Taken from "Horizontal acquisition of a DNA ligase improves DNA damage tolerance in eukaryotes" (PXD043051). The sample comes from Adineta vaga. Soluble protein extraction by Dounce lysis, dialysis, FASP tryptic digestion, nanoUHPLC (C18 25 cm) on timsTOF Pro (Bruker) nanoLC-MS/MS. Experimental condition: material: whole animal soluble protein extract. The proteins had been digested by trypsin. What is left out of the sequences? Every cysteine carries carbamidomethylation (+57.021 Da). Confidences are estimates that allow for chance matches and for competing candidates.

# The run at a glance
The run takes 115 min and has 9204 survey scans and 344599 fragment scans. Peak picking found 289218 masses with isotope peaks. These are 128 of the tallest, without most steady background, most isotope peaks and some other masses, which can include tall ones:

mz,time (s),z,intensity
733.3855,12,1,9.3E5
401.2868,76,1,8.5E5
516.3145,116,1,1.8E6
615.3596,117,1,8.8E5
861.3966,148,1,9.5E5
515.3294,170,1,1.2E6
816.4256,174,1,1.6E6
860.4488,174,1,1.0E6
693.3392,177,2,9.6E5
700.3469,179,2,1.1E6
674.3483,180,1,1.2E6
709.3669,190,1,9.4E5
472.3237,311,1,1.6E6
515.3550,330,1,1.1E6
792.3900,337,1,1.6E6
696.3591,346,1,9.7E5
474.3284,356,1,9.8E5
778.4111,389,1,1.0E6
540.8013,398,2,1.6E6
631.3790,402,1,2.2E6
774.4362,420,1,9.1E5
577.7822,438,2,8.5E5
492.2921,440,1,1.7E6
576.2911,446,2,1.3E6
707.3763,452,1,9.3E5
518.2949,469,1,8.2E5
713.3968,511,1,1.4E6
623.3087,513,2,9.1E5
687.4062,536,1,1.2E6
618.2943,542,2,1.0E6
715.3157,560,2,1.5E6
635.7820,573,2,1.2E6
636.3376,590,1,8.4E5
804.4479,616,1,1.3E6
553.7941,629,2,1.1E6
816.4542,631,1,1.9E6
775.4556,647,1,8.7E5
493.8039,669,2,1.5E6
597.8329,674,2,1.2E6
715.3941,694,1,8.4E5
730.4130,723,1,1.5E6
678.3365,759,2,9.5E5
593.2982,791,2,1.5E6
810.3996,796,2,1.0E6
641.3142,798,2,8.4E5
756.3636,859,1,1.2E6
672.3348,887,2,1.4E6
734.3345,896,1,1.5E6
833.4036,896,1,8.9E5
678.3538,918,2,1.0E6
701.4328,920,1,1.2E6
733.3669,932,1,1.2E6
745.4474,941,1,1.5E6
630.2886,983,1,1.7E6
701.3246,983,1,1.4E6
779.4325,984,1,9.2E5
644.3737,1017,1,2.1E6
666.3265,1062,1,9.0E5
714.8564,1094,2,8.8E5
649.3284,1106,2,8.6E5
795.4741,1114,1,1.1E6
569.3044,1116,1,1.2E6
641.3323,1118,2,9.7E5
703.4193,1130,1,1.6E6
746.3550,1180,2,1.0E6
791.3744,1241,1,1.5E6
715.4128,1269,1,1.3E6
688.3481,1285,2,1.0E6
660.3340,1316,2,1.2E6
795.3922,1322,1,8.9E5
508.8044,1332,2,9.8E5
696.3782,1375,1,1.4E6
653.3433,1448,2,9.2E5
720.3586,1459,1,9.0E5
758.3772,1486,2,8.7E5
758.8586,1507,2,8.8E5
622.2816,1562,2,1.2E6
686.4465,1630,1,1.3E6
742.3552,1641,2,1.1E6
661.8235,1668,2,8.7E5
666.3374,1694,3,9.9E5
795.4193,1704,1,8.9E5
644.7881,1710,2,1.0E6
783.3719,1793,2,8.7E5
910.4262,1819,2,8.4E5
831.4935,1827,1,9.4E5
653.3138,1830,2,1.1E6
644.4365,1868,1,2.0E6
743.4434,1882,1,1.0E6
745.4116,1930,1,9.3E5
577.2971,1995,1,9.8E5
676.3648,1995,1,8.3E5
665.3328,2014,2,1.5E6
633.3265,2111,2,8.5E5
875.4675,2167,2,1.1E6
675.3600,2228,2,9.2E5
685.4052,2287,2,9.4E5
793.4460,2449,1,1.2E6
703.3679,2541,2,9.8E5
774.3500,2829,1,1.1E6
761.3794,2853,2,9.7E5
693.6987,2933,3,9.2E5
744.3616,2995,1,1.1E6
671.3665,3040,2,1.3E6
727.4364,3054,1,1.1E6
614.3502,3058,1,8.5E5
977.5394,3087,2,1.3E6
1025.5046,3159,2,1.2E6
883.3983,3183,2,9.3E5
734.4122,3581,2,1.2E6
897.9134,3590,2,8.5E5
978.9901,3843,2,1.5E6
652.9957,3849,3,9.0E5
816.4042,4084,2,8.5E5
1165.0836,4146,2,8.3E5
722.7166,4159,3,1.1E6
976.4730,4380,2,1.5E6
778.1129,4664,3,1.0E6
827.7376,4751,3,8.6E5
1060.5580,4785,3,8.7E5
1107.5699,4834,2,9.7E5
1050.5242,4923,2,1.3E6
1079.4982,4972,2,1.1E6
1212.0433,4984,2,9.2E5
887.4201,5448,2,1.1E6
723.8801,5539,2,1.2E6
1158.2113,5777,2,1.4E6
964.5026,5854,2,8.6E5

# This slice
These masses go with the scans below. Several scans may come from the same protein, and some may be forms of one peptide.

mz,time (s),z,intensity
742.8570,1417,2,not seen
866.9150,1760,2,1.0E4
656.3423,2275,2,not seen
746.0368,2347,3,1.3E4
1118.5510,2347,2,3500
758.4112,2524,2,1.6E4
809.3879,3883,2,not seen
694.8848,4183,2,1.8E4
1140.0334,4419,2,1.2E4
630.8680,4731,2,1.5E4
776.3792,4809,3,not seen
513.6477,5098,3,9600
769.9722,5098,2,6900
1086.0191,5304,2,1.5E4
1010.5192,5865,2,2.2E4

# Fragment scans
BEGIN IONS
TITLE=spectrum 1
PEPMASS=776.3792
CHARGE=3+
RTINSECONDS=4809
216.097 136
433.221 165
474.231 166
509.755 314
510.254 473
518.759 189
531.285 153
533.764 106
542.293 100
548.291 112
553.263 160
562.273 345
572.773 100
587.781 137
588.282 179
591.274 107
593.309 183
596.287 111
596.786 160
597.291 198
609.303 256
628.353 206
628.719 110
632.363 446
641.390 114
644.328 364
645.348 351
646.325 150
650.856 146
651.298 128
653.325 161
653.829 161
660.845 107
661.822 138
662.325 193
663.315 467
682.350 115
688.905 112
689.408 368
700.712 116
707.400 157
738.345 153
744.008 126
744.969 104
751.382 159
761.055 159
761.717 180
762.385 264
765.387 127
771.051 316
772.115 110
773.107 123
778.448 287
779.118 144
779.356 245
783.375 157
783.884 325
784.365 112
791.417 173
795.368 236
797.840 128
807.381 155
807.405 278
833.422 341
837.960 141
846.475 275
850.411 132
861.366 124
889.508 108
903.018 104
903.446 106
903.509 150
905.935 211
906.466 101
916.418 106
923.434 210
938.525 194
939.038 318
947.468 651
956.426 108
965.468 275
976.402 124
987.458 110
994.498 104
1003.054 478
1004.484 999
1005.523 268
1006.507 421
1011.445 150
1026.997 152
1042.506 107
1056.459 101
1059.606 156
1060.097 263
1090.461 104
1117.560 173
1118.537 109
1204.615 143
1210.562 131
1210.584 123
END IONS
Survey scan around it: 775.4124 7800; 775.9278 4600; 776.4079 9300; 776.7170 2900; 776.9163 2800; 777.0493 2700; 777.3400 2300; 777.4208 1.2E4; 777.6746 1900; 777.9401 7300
Possible identities:
1) RGTDTIYGTASSLGNAVDELMR [almost certain, 99%]
Source protein: HECT-type E3 ubiquitin transferase (VCS650_LOCUS18179, A0A814LHL2, Adineta steineri)
Identified fragments:
548.291 → y_4
663.315 → y_5
762.385 → y_6
833.422 → y_7
947.468 → y_8
474.231 → y_8++
1004.484 → y_9
1117.560 → y_10
1204.615 → y_11
646.325 → y_12++
644.328 → b_6
807.405 → b_7
965.468 → b_9
518.759 → b_10++
562.273 → b_11++
1210.562 → b_12
662.325 → b_13++
783.375 → b_16++
987.458 → y_9-NH3
509.755 → b_10-H2O++
553.263 → b_11-H2O++
596.786 → b_12-H2O++
653.325 → b_13-H2O++
653.829 → b_13-NH3++
597.291 → b_12-H2O++ iso1

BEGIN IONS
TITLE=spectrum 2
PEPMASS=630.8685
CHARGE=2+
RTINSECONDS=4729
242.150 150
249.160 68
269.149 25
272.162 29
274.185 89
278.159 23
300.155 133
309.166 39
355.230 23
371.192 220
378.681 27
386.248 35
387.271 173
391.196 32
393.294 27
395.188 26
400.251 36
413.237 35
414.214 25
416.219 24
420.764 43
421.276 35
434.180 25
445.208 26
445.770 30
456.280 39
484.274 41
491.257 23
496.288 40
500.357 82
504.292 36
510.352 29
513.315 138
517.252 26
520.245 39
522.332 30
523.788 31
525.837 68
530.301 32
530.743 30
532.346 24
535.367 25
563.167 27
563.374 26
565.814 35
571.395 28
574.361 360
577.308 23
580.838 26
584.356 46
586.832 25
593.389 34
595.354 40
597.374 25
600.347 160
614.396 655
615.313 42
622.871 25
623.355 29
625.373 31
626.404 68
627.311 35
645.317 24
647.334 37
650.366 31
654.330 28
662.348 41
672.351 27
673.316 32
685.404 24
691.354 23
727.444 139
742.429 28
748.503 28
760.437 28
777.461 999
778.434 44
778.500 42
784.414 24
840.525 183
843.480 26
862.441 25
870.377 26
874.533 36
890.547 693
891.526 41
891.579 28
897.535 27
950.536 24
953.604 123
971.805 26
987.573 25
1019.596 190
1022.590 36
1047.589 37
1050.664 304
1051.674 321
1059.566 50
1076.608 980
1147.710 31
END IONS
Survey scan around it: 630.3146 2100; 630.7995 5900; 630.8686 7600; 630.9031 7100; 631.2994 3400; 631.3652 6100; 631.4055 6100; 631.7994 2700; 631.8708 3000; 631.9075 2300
Possible identities:
1) ALGELYNLLVR [almost certain, 99%]
Source protein: HECT-type E3 ubiquitin transferase (VCS650_LOCUS18179, A0A814LHL2, Adineta steineri)
Identified fragments:
274.185 → y_2
387.271 → y_3
500.357 → y_4
614.396 → y_5
777.461 → y_6
890.547 → y_7
445.770 → y_7++
1019.596 → y_8
1076.608 → y_9
595.354 → y_10++
242.150 → b_3
371.192 → b_4
484.274 → b_5
647.334 → b_6
597.374 → y_5-NH3
760.437 → y_6-NH3
1059.566 → y_9-NH3
530.301 → y_9-NH3++
586.832 → y_10-NH3++
456.280 → a_5
300.155 → internal-LGE
391.196 → internal-LYN
413.237 → internal-LGEL

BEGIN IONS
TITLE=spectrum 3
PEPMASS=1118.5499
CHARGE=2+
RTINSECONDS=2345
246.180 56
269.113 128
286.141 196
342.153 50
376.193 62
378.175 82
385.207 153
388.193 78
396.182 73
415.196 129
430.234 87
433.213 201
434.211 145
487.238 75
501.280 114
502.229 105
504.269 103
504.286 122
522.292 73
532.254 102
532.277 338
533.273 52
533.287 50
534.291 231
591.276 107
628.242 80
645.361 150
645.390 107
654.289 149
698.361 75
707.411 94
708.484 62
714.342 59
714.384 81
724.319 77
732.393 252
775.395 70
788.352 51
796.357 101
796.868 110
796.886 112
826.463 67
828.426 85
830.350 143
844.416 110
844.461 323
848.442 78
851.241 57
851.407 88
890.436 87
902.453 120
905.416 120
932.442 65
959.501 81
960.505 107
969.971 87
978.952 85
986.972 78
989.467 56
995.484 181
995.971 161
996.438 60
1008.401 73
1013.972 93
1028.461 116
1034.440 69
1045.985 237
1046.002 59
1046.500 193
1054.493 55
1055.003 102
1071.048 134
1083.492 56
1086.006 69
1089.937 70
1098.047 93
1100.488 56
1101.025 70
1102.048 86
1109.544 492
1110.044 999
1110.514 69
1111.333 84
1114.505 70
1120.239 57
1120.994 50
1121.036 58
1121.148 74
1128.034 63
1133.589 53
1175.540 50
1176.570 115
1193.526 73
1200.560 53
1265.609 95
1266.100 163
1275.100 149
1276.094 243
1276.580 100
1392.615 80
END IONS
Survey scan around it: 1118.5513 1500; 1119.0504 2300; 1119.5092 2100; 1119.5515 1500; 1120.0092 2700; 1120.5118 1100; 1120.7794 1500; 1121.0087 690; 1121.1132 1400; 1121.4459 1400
Possible identities:
1) FVEGVISNNTTDDHGKEFVK [almost certain, 99%]
Source protein: HECT-type E3 ubiquitin transferase (VCS650_LOCUS18179, A0A814LHL2, Adineta steineri)
Identified fragments:
246.180 → y_2
522.292 → y_4
707.411 → y_6
844.461 → y_7
959.501 → y_8
796.357 → y_14++
902.453 → y_16++
995.484 → y_18++
376.193 → b_3
433.213 → b_4
532.277 → b_5
645.361 → b_6
732.393 → b_7
1392.615 → b_13
995.971 → b_18++
504.286 → y_4-H2O
826.463 → y_7-H2O
844.416 → y_15-NH3++
415.196 → b_4-H2O
714.384 → b_7-H2O
828.426 → b_8-H2O
986.972 → b_18-H2O++
1109.544 → parent-H2O++
1110.044 → parent-NH3++
286.141 → internal-VEG
385.207 → internal-VEGV

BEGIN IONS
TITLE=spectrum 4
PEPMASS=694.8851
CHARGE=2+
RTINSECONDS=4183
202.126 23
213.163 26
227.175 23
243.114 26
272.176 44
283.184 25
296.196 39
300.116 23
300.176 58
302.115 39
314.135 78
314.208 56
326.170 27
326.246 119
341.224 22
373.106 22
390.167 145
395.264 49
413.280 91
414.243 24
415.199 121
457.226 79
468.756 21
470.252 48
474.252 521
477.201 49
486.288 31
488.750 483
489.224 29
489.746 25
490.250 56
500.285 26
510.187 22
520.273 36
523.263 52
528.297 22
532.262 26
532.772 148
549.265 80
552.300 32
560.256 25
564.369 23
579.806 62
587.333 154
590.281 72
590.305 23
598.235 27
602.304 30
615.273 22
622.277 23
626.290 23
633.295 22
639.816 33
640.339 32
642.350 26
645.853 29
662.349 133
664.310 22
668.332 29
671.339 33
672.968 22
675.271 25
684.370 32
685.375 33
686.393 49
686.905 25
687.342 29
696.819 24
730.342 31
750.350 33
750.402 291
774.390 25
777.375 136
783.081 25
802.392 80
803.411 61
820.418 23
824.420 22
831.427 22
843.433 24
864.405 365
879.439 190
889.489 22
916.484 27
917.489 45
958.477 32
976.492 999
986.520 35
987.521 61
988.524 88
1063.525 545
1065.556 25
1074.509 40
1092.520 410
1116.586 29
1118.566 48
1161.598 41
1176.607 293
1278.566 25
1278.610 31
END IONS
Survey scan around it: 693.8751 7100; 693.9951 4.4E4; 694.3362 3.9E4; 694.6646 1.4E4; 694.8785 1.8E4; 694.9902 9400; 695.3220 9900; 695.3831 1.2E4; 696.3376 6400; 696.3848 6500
Possible identities:
1) VLLSPEYLPAMR [almost certain, 99%]
Source protein: HECT-type E3 ubiquitin transferase (VCS650_LOCUS18179, A0A814LHL2, Adineta steineri)
Identified fragments:
474.252 → y_4
587.333 → y_5
750.402 → y_6
879.439 → y_7
976.492 → y_8
488.750 → y_8++
1063.525 → y_9
532.262 → y_9++
1176.607 → y_10
213.163 → b_2
326.246 → b_3
413.280 → b_4
457.226 → y_4-NH3
958.477 → y_8-H2O
523.263 → y_9-H2O++
579.806 → y_10-H2O++
395.264 → b_4-H2O
227.175 → internal-LL
296.196 → internal-LLS-H2O
314.135 → internal-SPE
314.208 → internal-LLS
390.167 → internal-PEY
477.201 → internal-SPEY
671.339 → internal-PEYLPA

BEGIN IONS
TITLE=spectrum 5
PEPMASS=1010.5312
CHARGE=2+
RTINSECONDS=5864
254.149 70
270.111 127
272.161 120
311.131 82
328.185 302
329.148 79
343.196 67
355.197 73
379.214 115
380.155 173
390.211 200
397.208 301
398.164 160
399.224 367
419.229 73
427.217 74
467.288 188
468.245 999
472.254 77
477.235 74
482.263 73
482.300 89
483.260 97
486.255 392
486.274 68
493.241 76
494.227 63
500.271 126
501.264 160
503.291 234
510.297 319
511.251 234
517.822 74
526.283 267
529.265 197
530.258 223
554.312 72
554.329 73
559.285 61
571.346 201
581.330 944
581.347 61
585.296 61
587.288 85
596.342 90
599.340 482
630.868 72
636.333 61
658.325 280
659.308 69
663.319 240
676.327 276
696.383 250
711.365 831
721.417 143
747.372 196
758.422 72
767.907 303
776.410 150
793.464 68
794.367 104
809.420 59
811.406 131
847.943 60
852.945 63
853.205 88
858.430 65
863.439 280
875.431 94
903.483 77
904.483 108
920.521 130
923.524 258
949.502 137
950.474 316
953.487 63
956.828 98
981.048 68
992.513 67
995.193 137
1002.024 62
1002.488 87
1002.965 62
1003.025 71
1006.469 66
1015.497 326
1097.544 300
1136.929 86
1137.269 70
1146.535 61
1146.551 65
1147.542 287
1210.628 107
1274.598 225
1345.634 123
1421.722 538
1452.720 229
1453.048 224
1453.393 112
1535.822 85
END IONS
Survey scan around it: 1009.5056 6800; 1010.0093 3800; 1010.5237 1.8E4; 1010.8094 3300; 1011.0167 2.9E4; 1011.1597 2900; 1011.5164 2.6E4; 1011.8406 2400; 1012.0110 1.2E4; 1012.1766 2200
Possible identities:
1) DVLASLPNIFSSLCLNTR [almost certain, 99%]
Source protein: HECT-type E3 ubiquitin transferase (VCS650_LOCUS18179, A0A814LHL2, Adineta steineri)
Identified fragments:
390.211 → y_3
503.291 → y_4
663.319 → y_5
776.410 → y_6
863.439 → y_7
950.474 → y_8
1097.544 → y_9
1210.628 → y_10
1421.722 → y_12
711.365 → y_12++
767.907 → y_13++
903.483 → y_16++
328.185 → b_3
399.224 → b_4
486.255 → b_5
599.340 → b_6
923.524 → b_9
486.274 → y_4-NH3
468.245 → b_5-H2O
581.330 → b_6-H2O
571.346 → a_6
1002.024 → parent-NH3++
254.149 → internal-LAS-H2O
272.161 → internal-LAS
472.254 → internal-PNIF
559.285 → internal-PNIFS
Probably co-isolated: EQASLFAQMGFDGLFFGR, 2+, precursor 1010.99. Ions: b_3 329.148, b_5 529.265, b_6 676.327, y_6 696.383, b_7 747.372, y_7 811.406, b_8 875.431, b_9 1006.469, y_9 1015.497, y_10 1146.535, y_11 1274.598, y_12 1345.634

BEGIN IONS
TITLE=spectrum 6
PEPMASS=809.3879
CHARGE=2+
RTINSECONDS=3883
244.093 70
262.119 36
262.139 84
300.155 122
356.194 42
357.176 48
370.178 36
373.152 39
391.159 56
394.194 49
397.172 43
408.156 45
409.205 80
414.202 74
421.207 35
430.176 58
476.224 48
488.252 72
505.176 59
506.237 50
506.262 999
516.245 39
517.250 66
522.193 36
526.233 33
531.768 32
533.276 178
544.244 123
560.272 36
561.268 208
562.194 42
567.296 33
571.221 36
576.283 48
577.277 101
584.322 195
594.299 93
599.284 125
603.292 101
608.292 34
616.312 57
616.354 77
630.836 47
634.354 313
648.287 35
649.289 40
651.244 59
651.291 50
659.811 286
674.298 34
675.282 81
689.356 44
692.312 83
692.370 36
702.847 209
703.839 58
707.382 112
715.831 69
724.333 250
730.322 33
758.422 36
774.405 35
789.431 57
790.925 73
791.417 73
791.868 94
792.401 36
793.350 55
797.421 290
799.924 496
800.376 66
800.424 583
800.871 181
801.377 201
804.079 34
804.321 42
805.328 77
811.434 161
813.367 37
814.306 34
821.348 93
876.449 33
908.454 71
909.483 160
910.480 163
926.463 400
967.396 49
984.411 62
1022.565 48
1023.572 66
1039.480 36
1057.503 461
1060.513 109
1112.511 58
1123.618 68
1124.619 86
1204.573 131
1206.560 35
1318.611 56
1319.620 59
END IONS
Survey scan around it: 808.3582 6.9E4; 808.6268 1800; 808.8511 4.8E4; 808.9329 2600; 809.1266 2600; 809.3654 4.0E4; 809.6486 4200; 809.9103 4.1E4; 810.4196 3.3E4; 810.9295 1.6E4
Possible identities:
1) GLENFMEYKPFDK [almost certain, 99%]
Source protein: HECT-type E3 ubiquitin transferase (VCS650_LOCUS18179, A0A814LHL2, Adineta steineri)
Identified fragments:
262.139 → y_2
409.205 → y_3
506.262 → y_4
634.354 → y_5
797.421 → y_6
926.463 → y_7
1057.503 → y_8
1204.573 → y_9
1318.611 → y_10
659.811 → y_10++
724.333 → y_11++
300.155 → b_3
414.202 → b_4
561.268 → b_5
692.312 → b_6
821.348 → b_7
984.411 → b_8
1112.511 → b_9
488.252 → y_4-H2O
616.354 → y_5-H2O
908.454 → y_7-H2O
1039.480 → y_8-H2O
651.291 → y_10-NH3++
397.172 → b_4-NH3
544.244 → b_5-NH3
674.298 → b_6-H2O
675.282 → b_6-NH3
804.321 → b_7-NH3
967.396 → b_8-NH3
533.276 → a_5
793.350 → a_7
800.376 → parent-H2O++
800.871 → parent-NH3++
244.093 → internal-EN
262.119 → internal-NF
357.176 → internal-LEN
373.152 → internal-ENF-H2O
391.159 → internal-ENF
408.156 → internal-FME
421.207 → internal-EYK
571.221 → internal-FMEY
801.377 → parent-NH3++ iso1
1319.620 → y_10 iso1

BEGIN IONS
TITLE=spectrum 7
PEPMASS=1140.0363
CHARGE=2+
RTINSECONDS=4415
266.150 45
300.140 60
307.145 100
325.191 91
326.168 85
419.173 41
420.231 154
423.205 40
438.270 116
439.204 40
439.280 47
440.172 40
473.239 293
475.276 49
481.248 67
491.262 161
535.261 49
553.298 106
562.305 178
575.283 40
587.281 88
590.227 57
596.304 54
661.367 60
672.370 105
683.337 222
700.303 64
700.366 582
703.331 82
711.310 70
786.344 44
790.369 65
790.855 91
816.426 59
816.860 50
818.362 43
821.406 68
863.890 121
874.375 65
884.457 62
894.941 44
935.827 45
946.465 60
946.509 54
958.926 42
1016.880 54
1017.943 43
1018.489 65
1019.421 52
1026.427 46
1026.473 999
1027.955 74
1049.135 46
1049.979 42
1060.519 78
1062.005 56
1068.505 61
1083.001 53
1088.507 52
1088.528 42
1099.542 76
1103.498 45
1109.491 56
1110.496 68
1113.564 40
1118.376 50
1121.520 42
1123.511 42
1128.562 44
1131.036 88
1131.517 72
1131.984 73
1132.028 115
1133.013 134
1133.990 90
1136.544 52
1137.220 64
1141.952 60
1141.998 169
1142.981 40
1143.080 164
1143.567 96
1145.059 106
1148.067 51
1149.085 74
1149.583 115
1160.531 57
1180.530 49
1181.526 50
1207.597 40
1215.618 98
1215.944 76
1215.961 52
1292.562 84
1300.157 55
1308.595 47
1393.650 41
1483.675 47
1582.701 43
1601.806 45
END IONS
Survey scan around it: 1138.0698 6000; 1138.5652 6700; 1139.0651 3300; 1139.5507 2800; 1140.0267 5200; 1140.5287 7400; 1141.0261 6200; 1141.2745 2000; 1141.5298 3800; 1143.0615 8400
Possible identities:
1) NLPIDFPSSQACQCVAALCK [almost certain, 99%]
Source protein: HECT-type E3 ubiquitin transferase (VCS650_LOCUS18179, A0A814LHL2, Adineta steineri)
Identified fragments:
307.145 → y_2
420.231 → y_3
491.262 → y_4
562.305 → y_5
661.367 → y_6
821.406 → y_7
1109.491 → y_9
1180.530 → y_10
1308.595 → y_11
790.369 → y_14++
863.890 → y_15++
1026.473 → y_18++
1083.001 → y_19++
325.191 → b_3
438.270 → b_4
553.298 → b_5
700.366 → b_6
884.457 → b_8
1099.542 → b_10
1017.943 → y_18-NH3++
683.337 → b_6-NH3
672.370 → a_6
1131.036 → parent-H2O++
1131.517 → parent-NH3++
473.239 → internal-PIDF
1110.496 → y_9 iso1
1132.028 → parent-NH3++ iso1
1181.526 → y_10 iso1

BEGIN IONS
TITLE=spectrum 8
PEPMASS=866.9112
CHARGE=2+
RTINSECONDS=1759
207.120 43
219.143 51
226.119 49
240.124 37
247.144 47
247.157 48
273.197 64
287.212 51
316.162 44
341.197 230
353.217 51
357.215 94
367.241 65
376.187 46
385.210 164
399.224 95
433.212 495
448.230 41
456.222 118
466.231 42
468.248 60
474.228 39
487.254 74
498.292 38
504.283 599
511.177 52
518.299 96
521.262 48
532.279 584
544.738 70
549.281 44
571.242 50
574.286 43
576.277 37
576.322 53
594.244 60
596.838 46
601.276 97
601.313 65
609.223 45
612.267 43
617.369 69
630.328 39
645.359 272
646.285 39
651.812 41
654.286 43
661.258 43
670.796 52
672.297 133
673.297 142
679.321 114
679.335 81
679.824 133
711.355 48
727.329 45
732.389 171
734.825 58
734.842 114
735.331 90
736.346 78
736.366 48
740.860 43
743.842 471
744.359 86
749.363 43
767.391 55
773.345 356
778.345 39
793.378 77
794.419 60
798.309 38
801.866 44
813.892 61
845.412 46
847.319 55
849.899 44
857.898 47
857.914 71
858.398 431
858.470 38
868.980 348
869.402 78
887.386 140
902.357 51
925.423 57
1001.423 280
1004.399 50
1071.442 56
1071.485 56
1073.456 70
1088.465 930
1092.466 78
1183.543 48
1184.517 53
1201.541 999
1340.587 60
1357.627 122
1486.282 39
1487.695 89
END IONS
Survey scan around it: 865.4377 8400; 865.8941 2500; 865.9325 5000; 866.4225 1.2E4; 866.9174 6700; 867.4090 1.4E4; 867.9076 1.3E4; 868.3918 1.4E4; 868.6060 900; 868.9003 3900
Relative to scan 3, the neutral mass is about 503.28 Da lighter. Shared peaks include scan 3's b_3, b_4, b_5, b_6 and b_7. Shifted by that mass, divided by the ion's charge: scan 3's y_8 to 456.222 (y_4 here), y_18++ to 743.842 (y_14++ here).
Possible identities:
1) FVEGVISNNTTDDHGK [almost certain, 99%]
Source protein: HECT-type E3 ubiquitin transferase (VCS650_LOCUS18179, A0A814LHL2, Adineta steineri)
Identified fragments:
341.197 → y_3
456.222 → y_4
571.242 → y_5
672.297 → y_6
773.345 → y_7
887.386 → y_8
1001.423 → y_9
1088.465 → y_10
544.738 → y_10++
1201.541 → y_11
601.276 → y_11++
1357.627 → y_13
679.321 → y_13++
743.842 → y_14++
793.378 → y_15++
247.144 → b_2
376.187 → b_3
433.212 → b_4
532.279 → b_5
645.359 → b_6
732.389 → b_7
654.286 → y_6-H2O
1071.442 → y_10-NH3
1183.543 → y_11-H2O
1184.517 → y_11-NH3
1340.587 → y_13-NH3
670.796 → y_13-NH3++
734.842 → y_14-H2O++
735.331 → y_14-NH3++
504.283 → a_5
617.369 → a_6
857.898 → parent-H2O++
858.398 → parent-NH3++
357.215 → internal-GVIS
385.210 → internal-VEGV
399.224 → internal-EGVI
679.824 → y_13++ iso1

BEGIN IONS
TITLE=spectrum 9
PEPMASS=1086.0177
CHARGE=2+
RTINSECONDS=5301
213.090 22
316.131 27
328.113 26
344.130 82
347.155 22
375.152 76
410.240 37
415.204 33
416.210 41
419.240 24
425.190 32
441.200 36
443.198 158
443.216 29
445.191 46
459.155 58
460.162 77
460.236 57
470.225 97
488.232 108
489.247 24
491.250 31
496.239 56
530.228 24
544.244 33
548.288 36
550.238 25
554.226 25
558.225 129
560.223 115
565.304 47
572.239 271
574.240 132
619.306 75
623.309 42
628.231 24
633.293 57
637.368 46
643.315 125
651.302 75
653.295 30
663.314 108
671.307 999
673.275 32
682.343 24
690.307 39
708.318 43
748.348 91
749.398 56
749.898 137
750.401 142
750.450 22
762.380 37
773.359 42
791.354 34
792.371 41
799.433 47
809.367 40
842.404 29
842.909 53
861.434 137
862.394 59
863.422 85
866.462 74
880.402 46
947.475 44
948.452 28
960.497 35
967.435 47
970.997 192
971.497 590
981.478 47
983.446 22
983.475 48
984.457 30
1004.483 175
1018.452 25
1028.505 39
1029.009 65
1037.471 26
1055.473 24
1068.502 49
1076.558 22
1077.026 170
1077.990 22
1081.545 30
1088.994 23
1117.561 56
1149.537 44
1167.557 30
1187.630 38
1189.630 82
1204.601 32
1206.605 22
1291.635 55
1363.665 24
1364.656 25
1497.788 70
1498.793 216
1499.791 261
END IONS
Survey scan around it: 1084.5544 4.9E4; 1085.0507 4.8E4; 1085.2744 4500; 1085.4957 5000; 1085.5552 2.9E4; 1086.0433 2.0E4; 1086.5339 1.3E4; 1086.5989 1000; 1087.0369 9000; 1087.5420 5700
Against scan 1, this peptide measures about 156.09 Da lighter. Shared peaks include that scan's y_4, y_5, y_6, y_8, y_9, y_10 and y_11. Moved by the same mass: that scan's b_6 to 488.232 (b_5 here), b_7 to 651.302 (b_6 here), b_9 to 809.367 (b_8 here).
Possible identities:
1) GTDTIYGTASSLGNAVDELMR [almost certain, 99%]
Source protein: HECT-type E3 ubiquitin transferase (VCS650_LOCUS18179, A0A814LHL2, Adineta steineri)
Identified fragments:
419.240 → y_3
548.288 → y_4
663.314 → y_5
762.380 → y_6
947.475 → y_8
1004.483 → y_9
1117.561 → y_10
1204.601 → y_11
1291.635 → y_12
842.404 → y_16++
375.152 → b_4
488.232 → b_5
651.302 → b_6
708.318 → b_7
809.367 → b_8
880.402 → b_9
967.435 → b_10
1167.557 → b_12
470.225 → b_5-H2O
633.293 → b_6-H2O
690.307 → b_7-H2O
791.354 → b_8-H2O
862.394 → b_9-H2O
1149.537 → b_12-H2O
347.155 → a_4
1077.026 → parent-H2O++
842.909 → y_16++ iso1
Probably co-isolated: IDPDMVPNVVQVLEQSQEK, 2+, precursor 1084.55. Ions: b_4 441.200, y_4 491.250, b_5 572.239, y_5 619.306, b_6 671.307, y_6 748.348, y_7 861.434, y_8 960.497, b_9 981.478, y_10 1187.630, y_13 1497.788

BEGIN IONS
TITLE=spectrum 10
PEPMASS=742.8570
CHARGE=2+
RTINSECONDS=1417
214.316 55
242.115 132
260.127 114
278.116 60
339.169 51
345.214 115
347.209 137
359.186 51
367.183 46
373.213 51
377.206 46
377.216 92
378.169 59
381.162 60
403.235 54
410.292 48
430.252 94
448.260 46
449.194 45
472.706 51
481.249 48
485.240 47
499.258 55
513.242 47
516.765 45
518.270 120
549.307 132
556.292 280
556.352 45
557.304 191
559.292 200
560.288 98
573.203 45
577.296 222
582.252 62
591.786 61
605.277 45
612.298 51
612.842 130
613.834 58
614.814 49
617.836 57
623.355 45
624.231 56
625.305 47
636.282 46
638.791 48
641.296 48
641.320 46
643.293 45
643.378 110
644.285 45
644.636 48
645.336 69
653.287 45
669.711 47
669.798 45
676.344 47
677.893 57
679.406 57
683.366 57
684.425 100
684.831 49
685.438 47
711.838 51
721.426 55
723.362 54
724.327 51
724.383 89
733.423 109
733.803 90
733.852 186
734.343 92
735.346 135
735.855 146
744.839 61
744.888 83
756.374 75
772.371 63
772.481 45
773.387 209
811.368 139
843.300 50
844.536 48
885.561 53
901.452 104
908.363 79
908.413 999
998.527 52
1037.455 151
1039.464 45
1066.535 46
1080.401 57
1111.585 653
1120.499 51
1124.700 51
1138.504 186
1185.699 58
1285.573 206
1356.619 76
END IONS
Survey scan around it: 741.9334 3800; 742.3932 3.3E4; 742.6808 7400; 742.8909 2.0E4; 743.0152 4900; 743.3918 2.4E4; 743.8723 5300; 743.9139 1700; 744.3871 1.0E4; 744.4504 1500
Possible identities:
1) KAFTEPTM[Oxidation]ADTTR [almost certain, 99%]
Source protein: HECT-type E3 ubiquitin transferase (VCS650_LOCUS18179, A0A814LHL2, Adineta steineri)
Identified fragments:
377.216 → y_3
811.368 → y_7
908.413 → y_8
1037.455 → y_9
1138.504 → y_10
1285.573 → y_11
643.293 → y_11++
1356.619 → y_12
347.209 → b_3
448.260 → b_4
577.296 → b_5
605.277 → b_11++
1120.499 → y_10-H2O
669.798 → y_12-H2O++
430.252 → b_4-H2O
559.292 → b_5-H2O
549.307 → a_5
733.852 → parent-H2O++
734.343 → parent-NH3++
378.169 → internal-FTE

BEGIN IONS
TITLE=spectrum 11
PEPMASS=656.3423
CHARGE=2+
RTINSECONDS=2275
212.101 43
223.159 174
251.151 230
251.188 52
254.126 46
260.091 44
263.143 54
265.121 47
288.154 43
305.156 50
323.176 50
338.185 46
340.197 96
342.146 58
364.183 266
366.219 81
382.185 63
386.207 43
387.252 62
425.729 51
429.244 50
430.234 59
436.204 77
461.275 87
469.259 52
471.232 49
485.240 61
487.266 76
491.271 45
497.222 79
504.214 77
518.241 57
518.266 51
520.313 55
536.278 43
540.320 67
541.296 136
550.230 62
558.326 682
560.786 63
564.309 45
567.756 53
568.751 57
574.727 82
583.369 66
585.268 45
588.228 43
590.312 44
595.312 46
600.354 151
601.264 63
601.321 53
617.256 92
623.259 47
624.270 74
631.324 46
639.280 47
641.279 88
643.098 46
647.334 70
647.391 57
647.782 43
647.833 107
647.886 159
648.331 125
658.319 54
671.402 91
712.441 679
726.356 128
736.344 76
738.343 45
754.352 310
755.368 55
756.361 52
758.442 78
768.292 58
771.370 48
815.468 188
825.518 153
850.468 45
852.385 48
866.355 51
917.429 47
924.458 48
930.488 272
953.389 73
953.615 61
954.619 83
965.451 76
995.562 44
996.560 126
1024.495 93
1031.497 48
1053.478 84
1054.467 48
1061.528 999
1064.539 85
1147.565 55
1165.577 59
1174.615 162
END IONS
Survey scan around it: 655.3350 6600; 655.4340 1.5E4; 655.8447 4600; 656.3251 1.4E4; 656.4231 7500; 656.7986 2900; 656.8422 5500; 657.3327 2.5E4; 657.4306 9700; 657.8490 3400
Possible identities:
1) HIMDGSLPNSLK [almost certain, 99%]
Source protein: HECT-type E3 ubiquitin transferase (VCS650_LOCUS18179, A0A814LHL2, Adineta steineri)
Identified fragments:
461.275 → y_4
558.326 → y_5
671.402 → y_6
758.442 → y_7
815.468 → y_8
930.488 → y_9
1061.528 → y_10
1174.615 → y_11
251.151 → b_2
382.185 → b_3
497.222 → b_4
641.279 → b_6
754.352 → b_7
965.451 → b_9
1165.577 → b_11
540.320 → y_5-H2O
541.296 → y_5-NH3
364.183 → b_3-H2O
623.259 → b_6-H2O
736.344 → b_7-H2O
518.241 → b_10-NH3++
1147.565 → b_11-H2O
223.159 → a_2
726.356 → a_7
647.334 → parent-H2O++
647.833 → parent-NH3++
212.101 → internal-PN
648.331 → parent-NH3++ iso1

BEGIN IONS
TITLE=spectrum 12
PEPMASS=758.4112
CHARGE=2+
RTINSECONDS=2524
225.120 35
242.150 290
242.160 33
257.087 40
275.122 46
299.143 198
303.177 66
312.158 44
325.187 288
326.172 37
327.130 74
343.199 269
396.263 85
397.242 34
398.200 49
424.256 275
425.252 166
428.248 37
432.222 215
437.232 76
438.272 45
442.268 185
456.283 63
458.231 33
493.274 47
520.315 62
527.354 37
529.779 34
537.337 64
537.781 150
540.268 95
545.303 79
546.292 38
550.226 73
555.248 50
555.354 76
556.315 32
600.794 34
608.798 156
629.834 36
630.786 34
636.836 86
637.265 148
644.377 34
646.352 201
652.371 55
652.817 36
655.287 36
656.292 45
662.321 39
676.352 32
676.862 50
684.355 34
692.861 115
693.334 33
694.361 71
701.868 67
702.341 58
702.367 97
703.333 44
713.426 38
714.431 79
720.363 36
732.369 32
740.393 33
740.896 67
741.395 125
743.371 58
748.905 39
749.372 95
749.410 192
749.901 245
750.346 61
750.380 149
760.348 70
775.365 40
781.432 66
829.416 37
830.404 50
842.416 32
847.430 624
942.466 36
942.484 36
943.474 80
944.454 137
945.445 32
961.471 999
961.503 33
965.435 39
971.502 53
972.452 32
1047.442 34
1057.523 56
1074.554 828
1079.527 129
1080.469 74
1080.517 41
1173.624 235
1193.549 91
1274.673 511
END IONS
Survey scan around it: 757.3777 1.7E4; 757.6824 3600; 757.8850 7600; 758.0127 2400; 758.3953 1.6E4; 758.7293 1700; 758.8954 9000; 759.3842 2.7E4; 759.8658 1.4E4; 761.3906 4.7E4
Possible identities:
1) LQTVLNSNTLEQR [about even, 50%]
2) LQTVLNSNTIEQR [about even, 50%]
Leucine and isoleucine cannot be told apart here.
Source protein: HECT-type E3 ubiquitin transferase (VCS650_LOCUS18179, A0A814LHL2, Adineta steineri)
Identified fragments (top candidate):
303.177 → y_2
432.222 → y_3
545.303 → y_4
646.352 → y_5
847.430 → y_7
961.471 → y_8
1074.554 → y_9
537.781 → y_9++
1173.624 → y_10
1274.673 → y_11
701.868 → y_12++
242.150 → b_2
343.199 → b_3
442.268 → b_4
555.354 → b_5
743.371 → y_6-NH3
829.416 → y_7-H2O
830.404 → y_7-NH3
943.474 → y_8-H2O
944.454 → y_8-NH3
1057.523 → y_9-NH3
692.861 → y_12-H2O++
225.120 → b_2-NH3
325.187 → b_3-H2O
326.172 → b_3-NH3
424.256 → b_4-H2O
537.337 → b_5-H2O
652.371 → b_6-NH3
527.354 → a_5
749.410 → parent-H2O++
749.901 → parent-NH3++
428.248 → internal-TVLN
702.367 → y_12++ iso1

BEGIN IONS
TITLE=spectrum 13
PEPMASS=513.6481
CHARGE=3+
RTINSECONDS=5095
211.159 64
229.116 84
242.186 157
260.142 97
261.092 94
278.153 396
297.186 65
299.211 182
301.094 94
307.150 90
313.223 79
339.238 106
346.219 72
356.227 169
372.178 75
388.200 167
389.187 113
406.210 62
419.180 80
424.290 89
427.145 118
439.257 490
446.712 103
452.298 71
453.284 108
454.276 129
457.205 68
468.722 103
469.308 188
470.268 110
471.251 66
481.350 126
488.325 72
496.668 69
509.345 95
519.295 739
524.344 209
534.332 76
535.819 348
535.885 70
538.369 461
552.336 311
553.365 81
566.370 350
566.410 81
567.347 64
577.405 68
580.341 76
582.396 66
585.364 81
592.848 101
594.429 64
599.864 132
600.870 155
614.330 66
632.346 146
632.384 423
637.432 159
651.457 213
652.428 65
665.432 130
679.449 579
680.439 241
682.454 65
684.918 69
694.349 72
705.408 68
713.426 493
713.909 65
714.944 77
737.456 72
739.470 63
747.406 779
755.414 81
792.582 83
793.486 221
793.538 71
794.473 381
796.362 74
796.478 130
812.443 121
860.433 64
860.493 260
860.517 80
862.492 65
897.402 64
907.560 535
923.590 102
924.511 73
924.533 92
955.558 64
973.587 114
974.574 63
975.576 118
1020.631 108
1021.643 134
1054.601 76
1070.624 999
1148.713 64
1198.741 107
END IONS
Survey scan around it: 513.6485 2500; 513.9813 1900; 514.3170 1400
Possible identities:
1) LGGLKPLLDILQMK [almost certain, 99%]
Source protein: HECT-type E3 ubiquitin transferase (VCS650_LOCUS18179, A0A814LHL2, Adineta steineri)
Identified fragments:
278.153 → y_2
406.210 → y_3
519.295 → y_4
632.384 → y_5
747.406 → y_6
860.493 → y_7
973.587 → y_8
1070.624 → y_9
535.819 → y_9++
599.864 → y_10++
684.918 → y_12++
713.426 → y_13++
469.308 → b_5
566.370 → b_6
679.449 → b_7
907.560 → b_9
454.276 → b_9++
1020.631 → b_10
260.142 → y_2-H2O
388.200 → y_3-H2O
389.187 → y_3-NH3
955.558 → y_8-H2O
538.369 → a_6
651.457 → a_7
229.116 → internal-LD
242.186 → internal-LK
339.238 → internal-LKP
356.227 → internal-GGLK
439.257 → internal-PLLD
552.336 → internal-PLLDI
1021.643 → b_10 iso1

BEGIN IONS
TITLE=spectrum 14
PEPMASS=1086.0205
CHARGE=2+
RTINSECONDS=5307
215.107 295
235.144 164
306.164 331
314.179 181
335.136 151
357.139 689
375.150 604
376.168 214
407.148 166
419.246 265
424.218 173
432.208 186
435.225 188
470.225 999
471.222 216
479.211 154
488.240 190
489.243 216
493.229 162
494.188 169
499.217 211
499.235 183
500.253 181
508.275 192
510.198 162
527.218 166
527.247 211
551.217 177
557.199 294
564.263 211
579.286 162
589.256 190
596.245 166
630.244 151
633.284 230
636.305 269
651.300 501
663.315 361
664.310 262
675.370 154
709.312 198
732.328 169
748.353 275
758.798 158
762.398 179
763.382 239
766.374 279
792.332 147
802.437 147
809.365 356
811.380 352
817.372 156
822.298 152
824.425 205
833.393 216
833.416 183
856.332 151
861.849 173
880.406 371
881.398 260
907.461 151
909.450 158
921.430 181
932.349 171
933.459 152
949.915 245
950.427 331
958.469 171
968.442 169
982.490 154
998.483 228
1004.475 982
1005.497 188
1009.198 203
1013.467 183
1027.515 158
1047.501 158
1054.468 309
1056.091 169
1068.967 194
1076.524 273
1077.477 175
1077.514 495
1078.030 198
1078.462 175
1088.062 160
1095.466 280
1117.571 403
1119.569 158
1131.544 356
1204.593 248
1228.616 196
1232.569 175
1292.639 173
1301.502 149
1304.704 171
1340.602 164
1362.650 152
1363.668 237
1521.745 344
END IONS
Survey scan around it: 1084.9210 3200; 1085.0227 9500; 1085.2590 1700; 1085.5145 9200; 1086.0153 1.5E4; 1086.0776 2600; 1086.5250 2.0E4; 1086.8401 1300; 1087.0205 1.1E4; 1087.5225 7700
Same precursor as scan 9 and at about the same time. Recurring here: that scan's b_6, b_8, b_9, y_3, y_5, y_9, y_10 and y_11.
Possible identities:
1) GTDTIYGTASSLGNAVDELMR [almost certain, 99%]
Source protein: HECT-type E3 ubiquitin transferase (VCS650_LOCUS18179, A0A814LHL2, Adineta steineri)
Identified fragments:
306.164 → y_2
419.246 → y_3
663.315 → y_5
833.416 → y_7
1004.475 → y_9
1117.571 → y_10
1204.593 → y_11
1362.650 → y_13
375.150 → b_4
488.240 → b_5
651.300 → b_6
809.365 → b_8
880.406 → b_9
1054.468 → b_11
833.393 → y_16-H2O++
998.483 → y_19-NH3++
357.139 → b_4-H2O
470.225 → b_5-H2O
633.284 → b_6-H2O
1077.514 → parent-NH3++
435.225 → internal-TIYG
493.229 → internal-DTIY

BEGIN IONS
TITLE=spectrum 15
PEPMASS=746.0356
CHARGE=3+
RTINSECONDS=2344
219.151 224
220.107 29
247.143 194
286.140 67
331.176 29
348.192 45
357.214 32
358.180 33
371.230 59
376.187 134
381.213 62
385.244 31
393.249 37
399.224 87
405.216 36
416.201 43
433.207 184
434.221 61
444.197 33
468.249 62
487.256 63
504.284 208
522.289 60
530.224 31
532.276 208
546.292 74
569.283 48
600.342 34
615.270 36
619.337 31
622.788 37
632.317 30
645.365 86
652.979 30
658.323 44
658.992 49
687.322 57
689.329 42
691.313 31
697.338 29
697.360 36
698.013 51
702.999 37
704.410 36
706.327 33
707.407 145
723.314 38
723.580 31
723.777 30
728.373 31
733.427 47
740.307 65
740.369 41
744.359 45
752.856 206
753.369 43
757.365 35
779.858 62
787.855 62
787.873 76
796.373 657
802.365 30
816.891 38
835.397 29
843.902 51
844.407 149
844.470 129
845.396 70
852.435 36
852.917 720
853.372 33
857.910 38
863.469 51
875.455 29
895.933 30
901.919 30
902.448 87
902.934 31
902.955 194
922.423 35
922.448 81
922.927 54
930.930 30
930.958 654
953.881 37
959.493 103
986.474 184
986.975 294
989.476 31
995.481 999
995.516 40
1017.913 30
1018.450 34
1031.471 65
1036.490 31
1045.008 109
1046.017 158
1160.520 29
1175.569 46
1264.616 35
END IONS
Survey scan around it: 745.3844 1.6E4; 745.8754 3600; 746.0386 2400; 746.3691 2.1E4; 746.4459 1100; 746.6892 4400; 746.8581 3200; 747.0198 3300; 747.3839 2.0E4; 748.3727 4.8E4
Same neutral mass as scan 3, in a different charge state and at about the same time. Recurring here: scan 3's b_6, y_4, y_6, y_7, y_8, y_14++, y_16++ and y_18++.
Possible identities:
1) FVEGVISNNTTDDHGKEFVK [almost certain, 99%]
Source protein: HECT-type E3 ubiquitin transferase (VCS650_LOCUS18179, A0A814LHL2, Adineta steineri)
Identified fragments:
393.249 → y_3
522.289 → y_4
707.407 → y_6
844.470 → y_7
959.493 → y_8
1175.569 → y_10
752.856 → y_13++
796.373 → y_14++
852.917 → y_15++
902.448 → y_16++
930.958 → y_17++
995.481 → y_18++
1045.008 → y_19++
247.143 → b_2
376.187 → b_3
433.207 → b_4
532.276 → b_5
645.365 → b_6
857.910 → b_16++
922.423 → b_17++
504.284 → y_4-H2O
687.322 → y_12-NH3++
787.855 → y_14-NH3++
843.902 → y_15-H2O++
844.407 → y_15-NH3++
922.448 → y_17-NH3++
986.474 → y_18-H2O++
986.975 → y_18-NH3++
358.180 → b_3-H2O
1036.490 → b_19-H2O++
219.151 → a_2
348.192 → a_3
405.216 → a_4
740.369 → parent-NH3+++
286.140 → internal-VEG
357.214 → internal-GVIS
399.224 → internal-EGVI
922.927 → b_17++ iso1

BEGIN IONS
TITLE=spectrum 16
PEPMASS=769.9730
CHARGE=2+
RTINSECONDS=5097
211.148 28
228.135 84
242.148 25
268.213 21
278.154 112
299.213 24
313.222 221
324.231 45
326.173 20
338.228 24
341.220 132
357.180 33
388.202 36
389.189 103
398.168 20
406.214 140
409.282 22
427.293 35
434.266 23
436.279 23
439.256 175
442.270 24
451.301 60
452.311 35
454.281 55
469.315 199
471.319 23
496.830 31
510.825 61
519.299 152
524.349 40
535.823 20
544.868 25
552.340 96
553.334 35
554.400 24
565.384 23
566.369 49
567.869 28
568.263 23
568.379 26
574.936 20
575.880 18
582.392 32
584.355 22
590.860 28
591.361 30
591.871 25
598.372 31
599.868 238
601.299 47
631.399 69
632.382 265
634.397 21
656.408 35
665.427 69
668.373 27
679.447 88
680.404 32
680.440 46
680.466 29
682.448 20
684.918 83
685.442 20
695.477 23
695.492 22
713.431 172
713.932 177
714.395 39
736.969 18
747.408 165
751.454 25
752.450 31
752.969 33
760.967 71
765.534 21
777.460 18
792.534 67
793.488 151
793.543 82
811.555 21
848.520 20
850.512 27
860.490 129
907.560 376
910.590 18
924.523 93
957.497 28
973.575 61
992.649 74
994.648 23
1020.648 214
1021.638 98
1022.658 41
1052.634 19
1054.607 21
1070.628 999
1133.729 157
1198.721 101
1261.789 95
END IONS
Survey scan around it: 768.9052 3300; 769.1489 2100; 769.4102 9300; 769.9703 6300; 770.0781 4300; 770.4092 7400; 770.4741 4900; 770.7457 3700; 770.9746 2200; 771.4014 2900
The same neutral mass as scan 13, at another charge and at about the same time. Recurring here: that scan's y_6, y_7, y_8, y_9, y_9++, y_10++, y_12++ and y_13++.
Possible identities:
1) LGGLKPLLDILQMK [almost certain, 99%]
Source protein: HECT-type E3 ubiquitin transferase (VCS650_LOCUS18179, A0A814LHL2, Adineta steineri)
Identified fragments:
278.154 → y_2
406.214 → y_3
519.299 → y_4
632.382 → y_5
747.408 → y_6
860.490 → y_7
973.575 → y_8
1070.628 → y_9
535.823 → y_9++
1198.721 → y_10
599.868 → y_10++
656.408 → y_11++
684.918 → y_12++
713.431 → y_13++
228.135 → b_3
341.220 → b_4
469.315 → b_5
566.369 → b_6
679.447 → b_7
792.534 → b_8
907.560 → b_9
454.281 → b_9++
1020.648 → b_10
510.825 → b_10++
1133.729 → b_11
1261.789 → b_12
631.399 → b_12++
388.202 → y_3-H2O
389.189 → y_3-NH3
1052.634 → y_9-H2O
590.860 → y_10-H2O++
591.361 → y_10-NH3++
451.301 → b_5-H2O
313.222 → a_4
992.649 → a_10
760.967 → parent-H2O++
242.148 → internal-LQ
324.231 → internal-PLL
439.256 → internal-PLLD
552.340 → internal-PLLDI
665.427 → internal-PLLDIL
713.932 → y_13++ iso1

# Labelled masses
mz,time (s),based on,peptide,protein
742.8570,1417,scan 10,KAFTEPTM[Oxidation]ADTTR,HECT-type E3 ubiquitin transferase (A0A814LHL2)
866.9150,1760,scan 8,FVEGVISNNTTDDHGK,HECT-type E3 ubiquitin transferase (A0A814LHL2)
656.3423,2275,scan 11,HIMDGSLPNSLK,HECT-type E3 ubiquitin transferase (A0A814LHL2)
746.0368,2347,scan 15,FVEGVISNNTTDDHGKEFVK,HECT-type E3 ubiquitin transferase (A0A814LHL2)
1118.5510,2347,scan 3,FVEGVISNNTTDDHGKEFVK,HECT-type E3 ubiquitin transferase (A0A814LHL2)
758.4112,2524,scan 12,LQTVLNSNTLEQR (I or L uncertain),HECT-type E3 ubiquitin transferase (A0A814LHL2)
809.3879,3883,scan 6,GLENFMEYKPFDK,HECT-type E3 ubiquitin transferase (A0A814LHL2)
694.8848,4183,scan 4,VLLSPEYLPAMR,HECT-type E3 ubiquitin transferase (A0A814LHL2)
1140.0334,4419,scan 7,NLPIDFPSSQACQCVAALCK,HECT-type E3 ubiquitin transferase (A0A814LHL2)
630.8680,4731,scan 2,ALGELYNLLVR,HECT-type E3 ubiquitin transferase (A0A814LHL2)
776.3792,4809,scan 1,RGTDTIYGTASSLGNAVDELMR,HECT-type E3 ubiquitin transferase (A0A814LHL2)
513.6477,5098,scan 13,LGGLKPLLDILQMK,HECT-type E3 ubiquitin transferase (A0A814LHL2)
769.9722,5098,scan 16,LGGLKPLLDILQMK,HECT-type E3 ubiquitin transferase (A0A814LHL2)
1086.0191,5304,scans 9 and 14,GTDTIYGTASSLGNAVDELMR,HECT-type E3 ubiquitin transferase (A0A814LHL2)
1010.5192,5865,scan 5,DVLASLPNIFSSLCLNTR,HECT-type E3 ubiquitin transferase (A0A814LHL2)

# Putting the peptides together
- Scans 1, 2, 3, 4, 5, 6, 7, 8, 9, 10, 11, 12, 13, 14, 15 and 16: 13 peptides of HECT-type E3 ubiquitin transferase (VCS650_LOCUS18179, A0A814LHL2, Adineta steineri). These scans cover residues 4573-4585, 4888-4912, 4970-5000, 5004-5015, 5018-5039, 5213-5266 and 5495-5505 of its 9478 residues.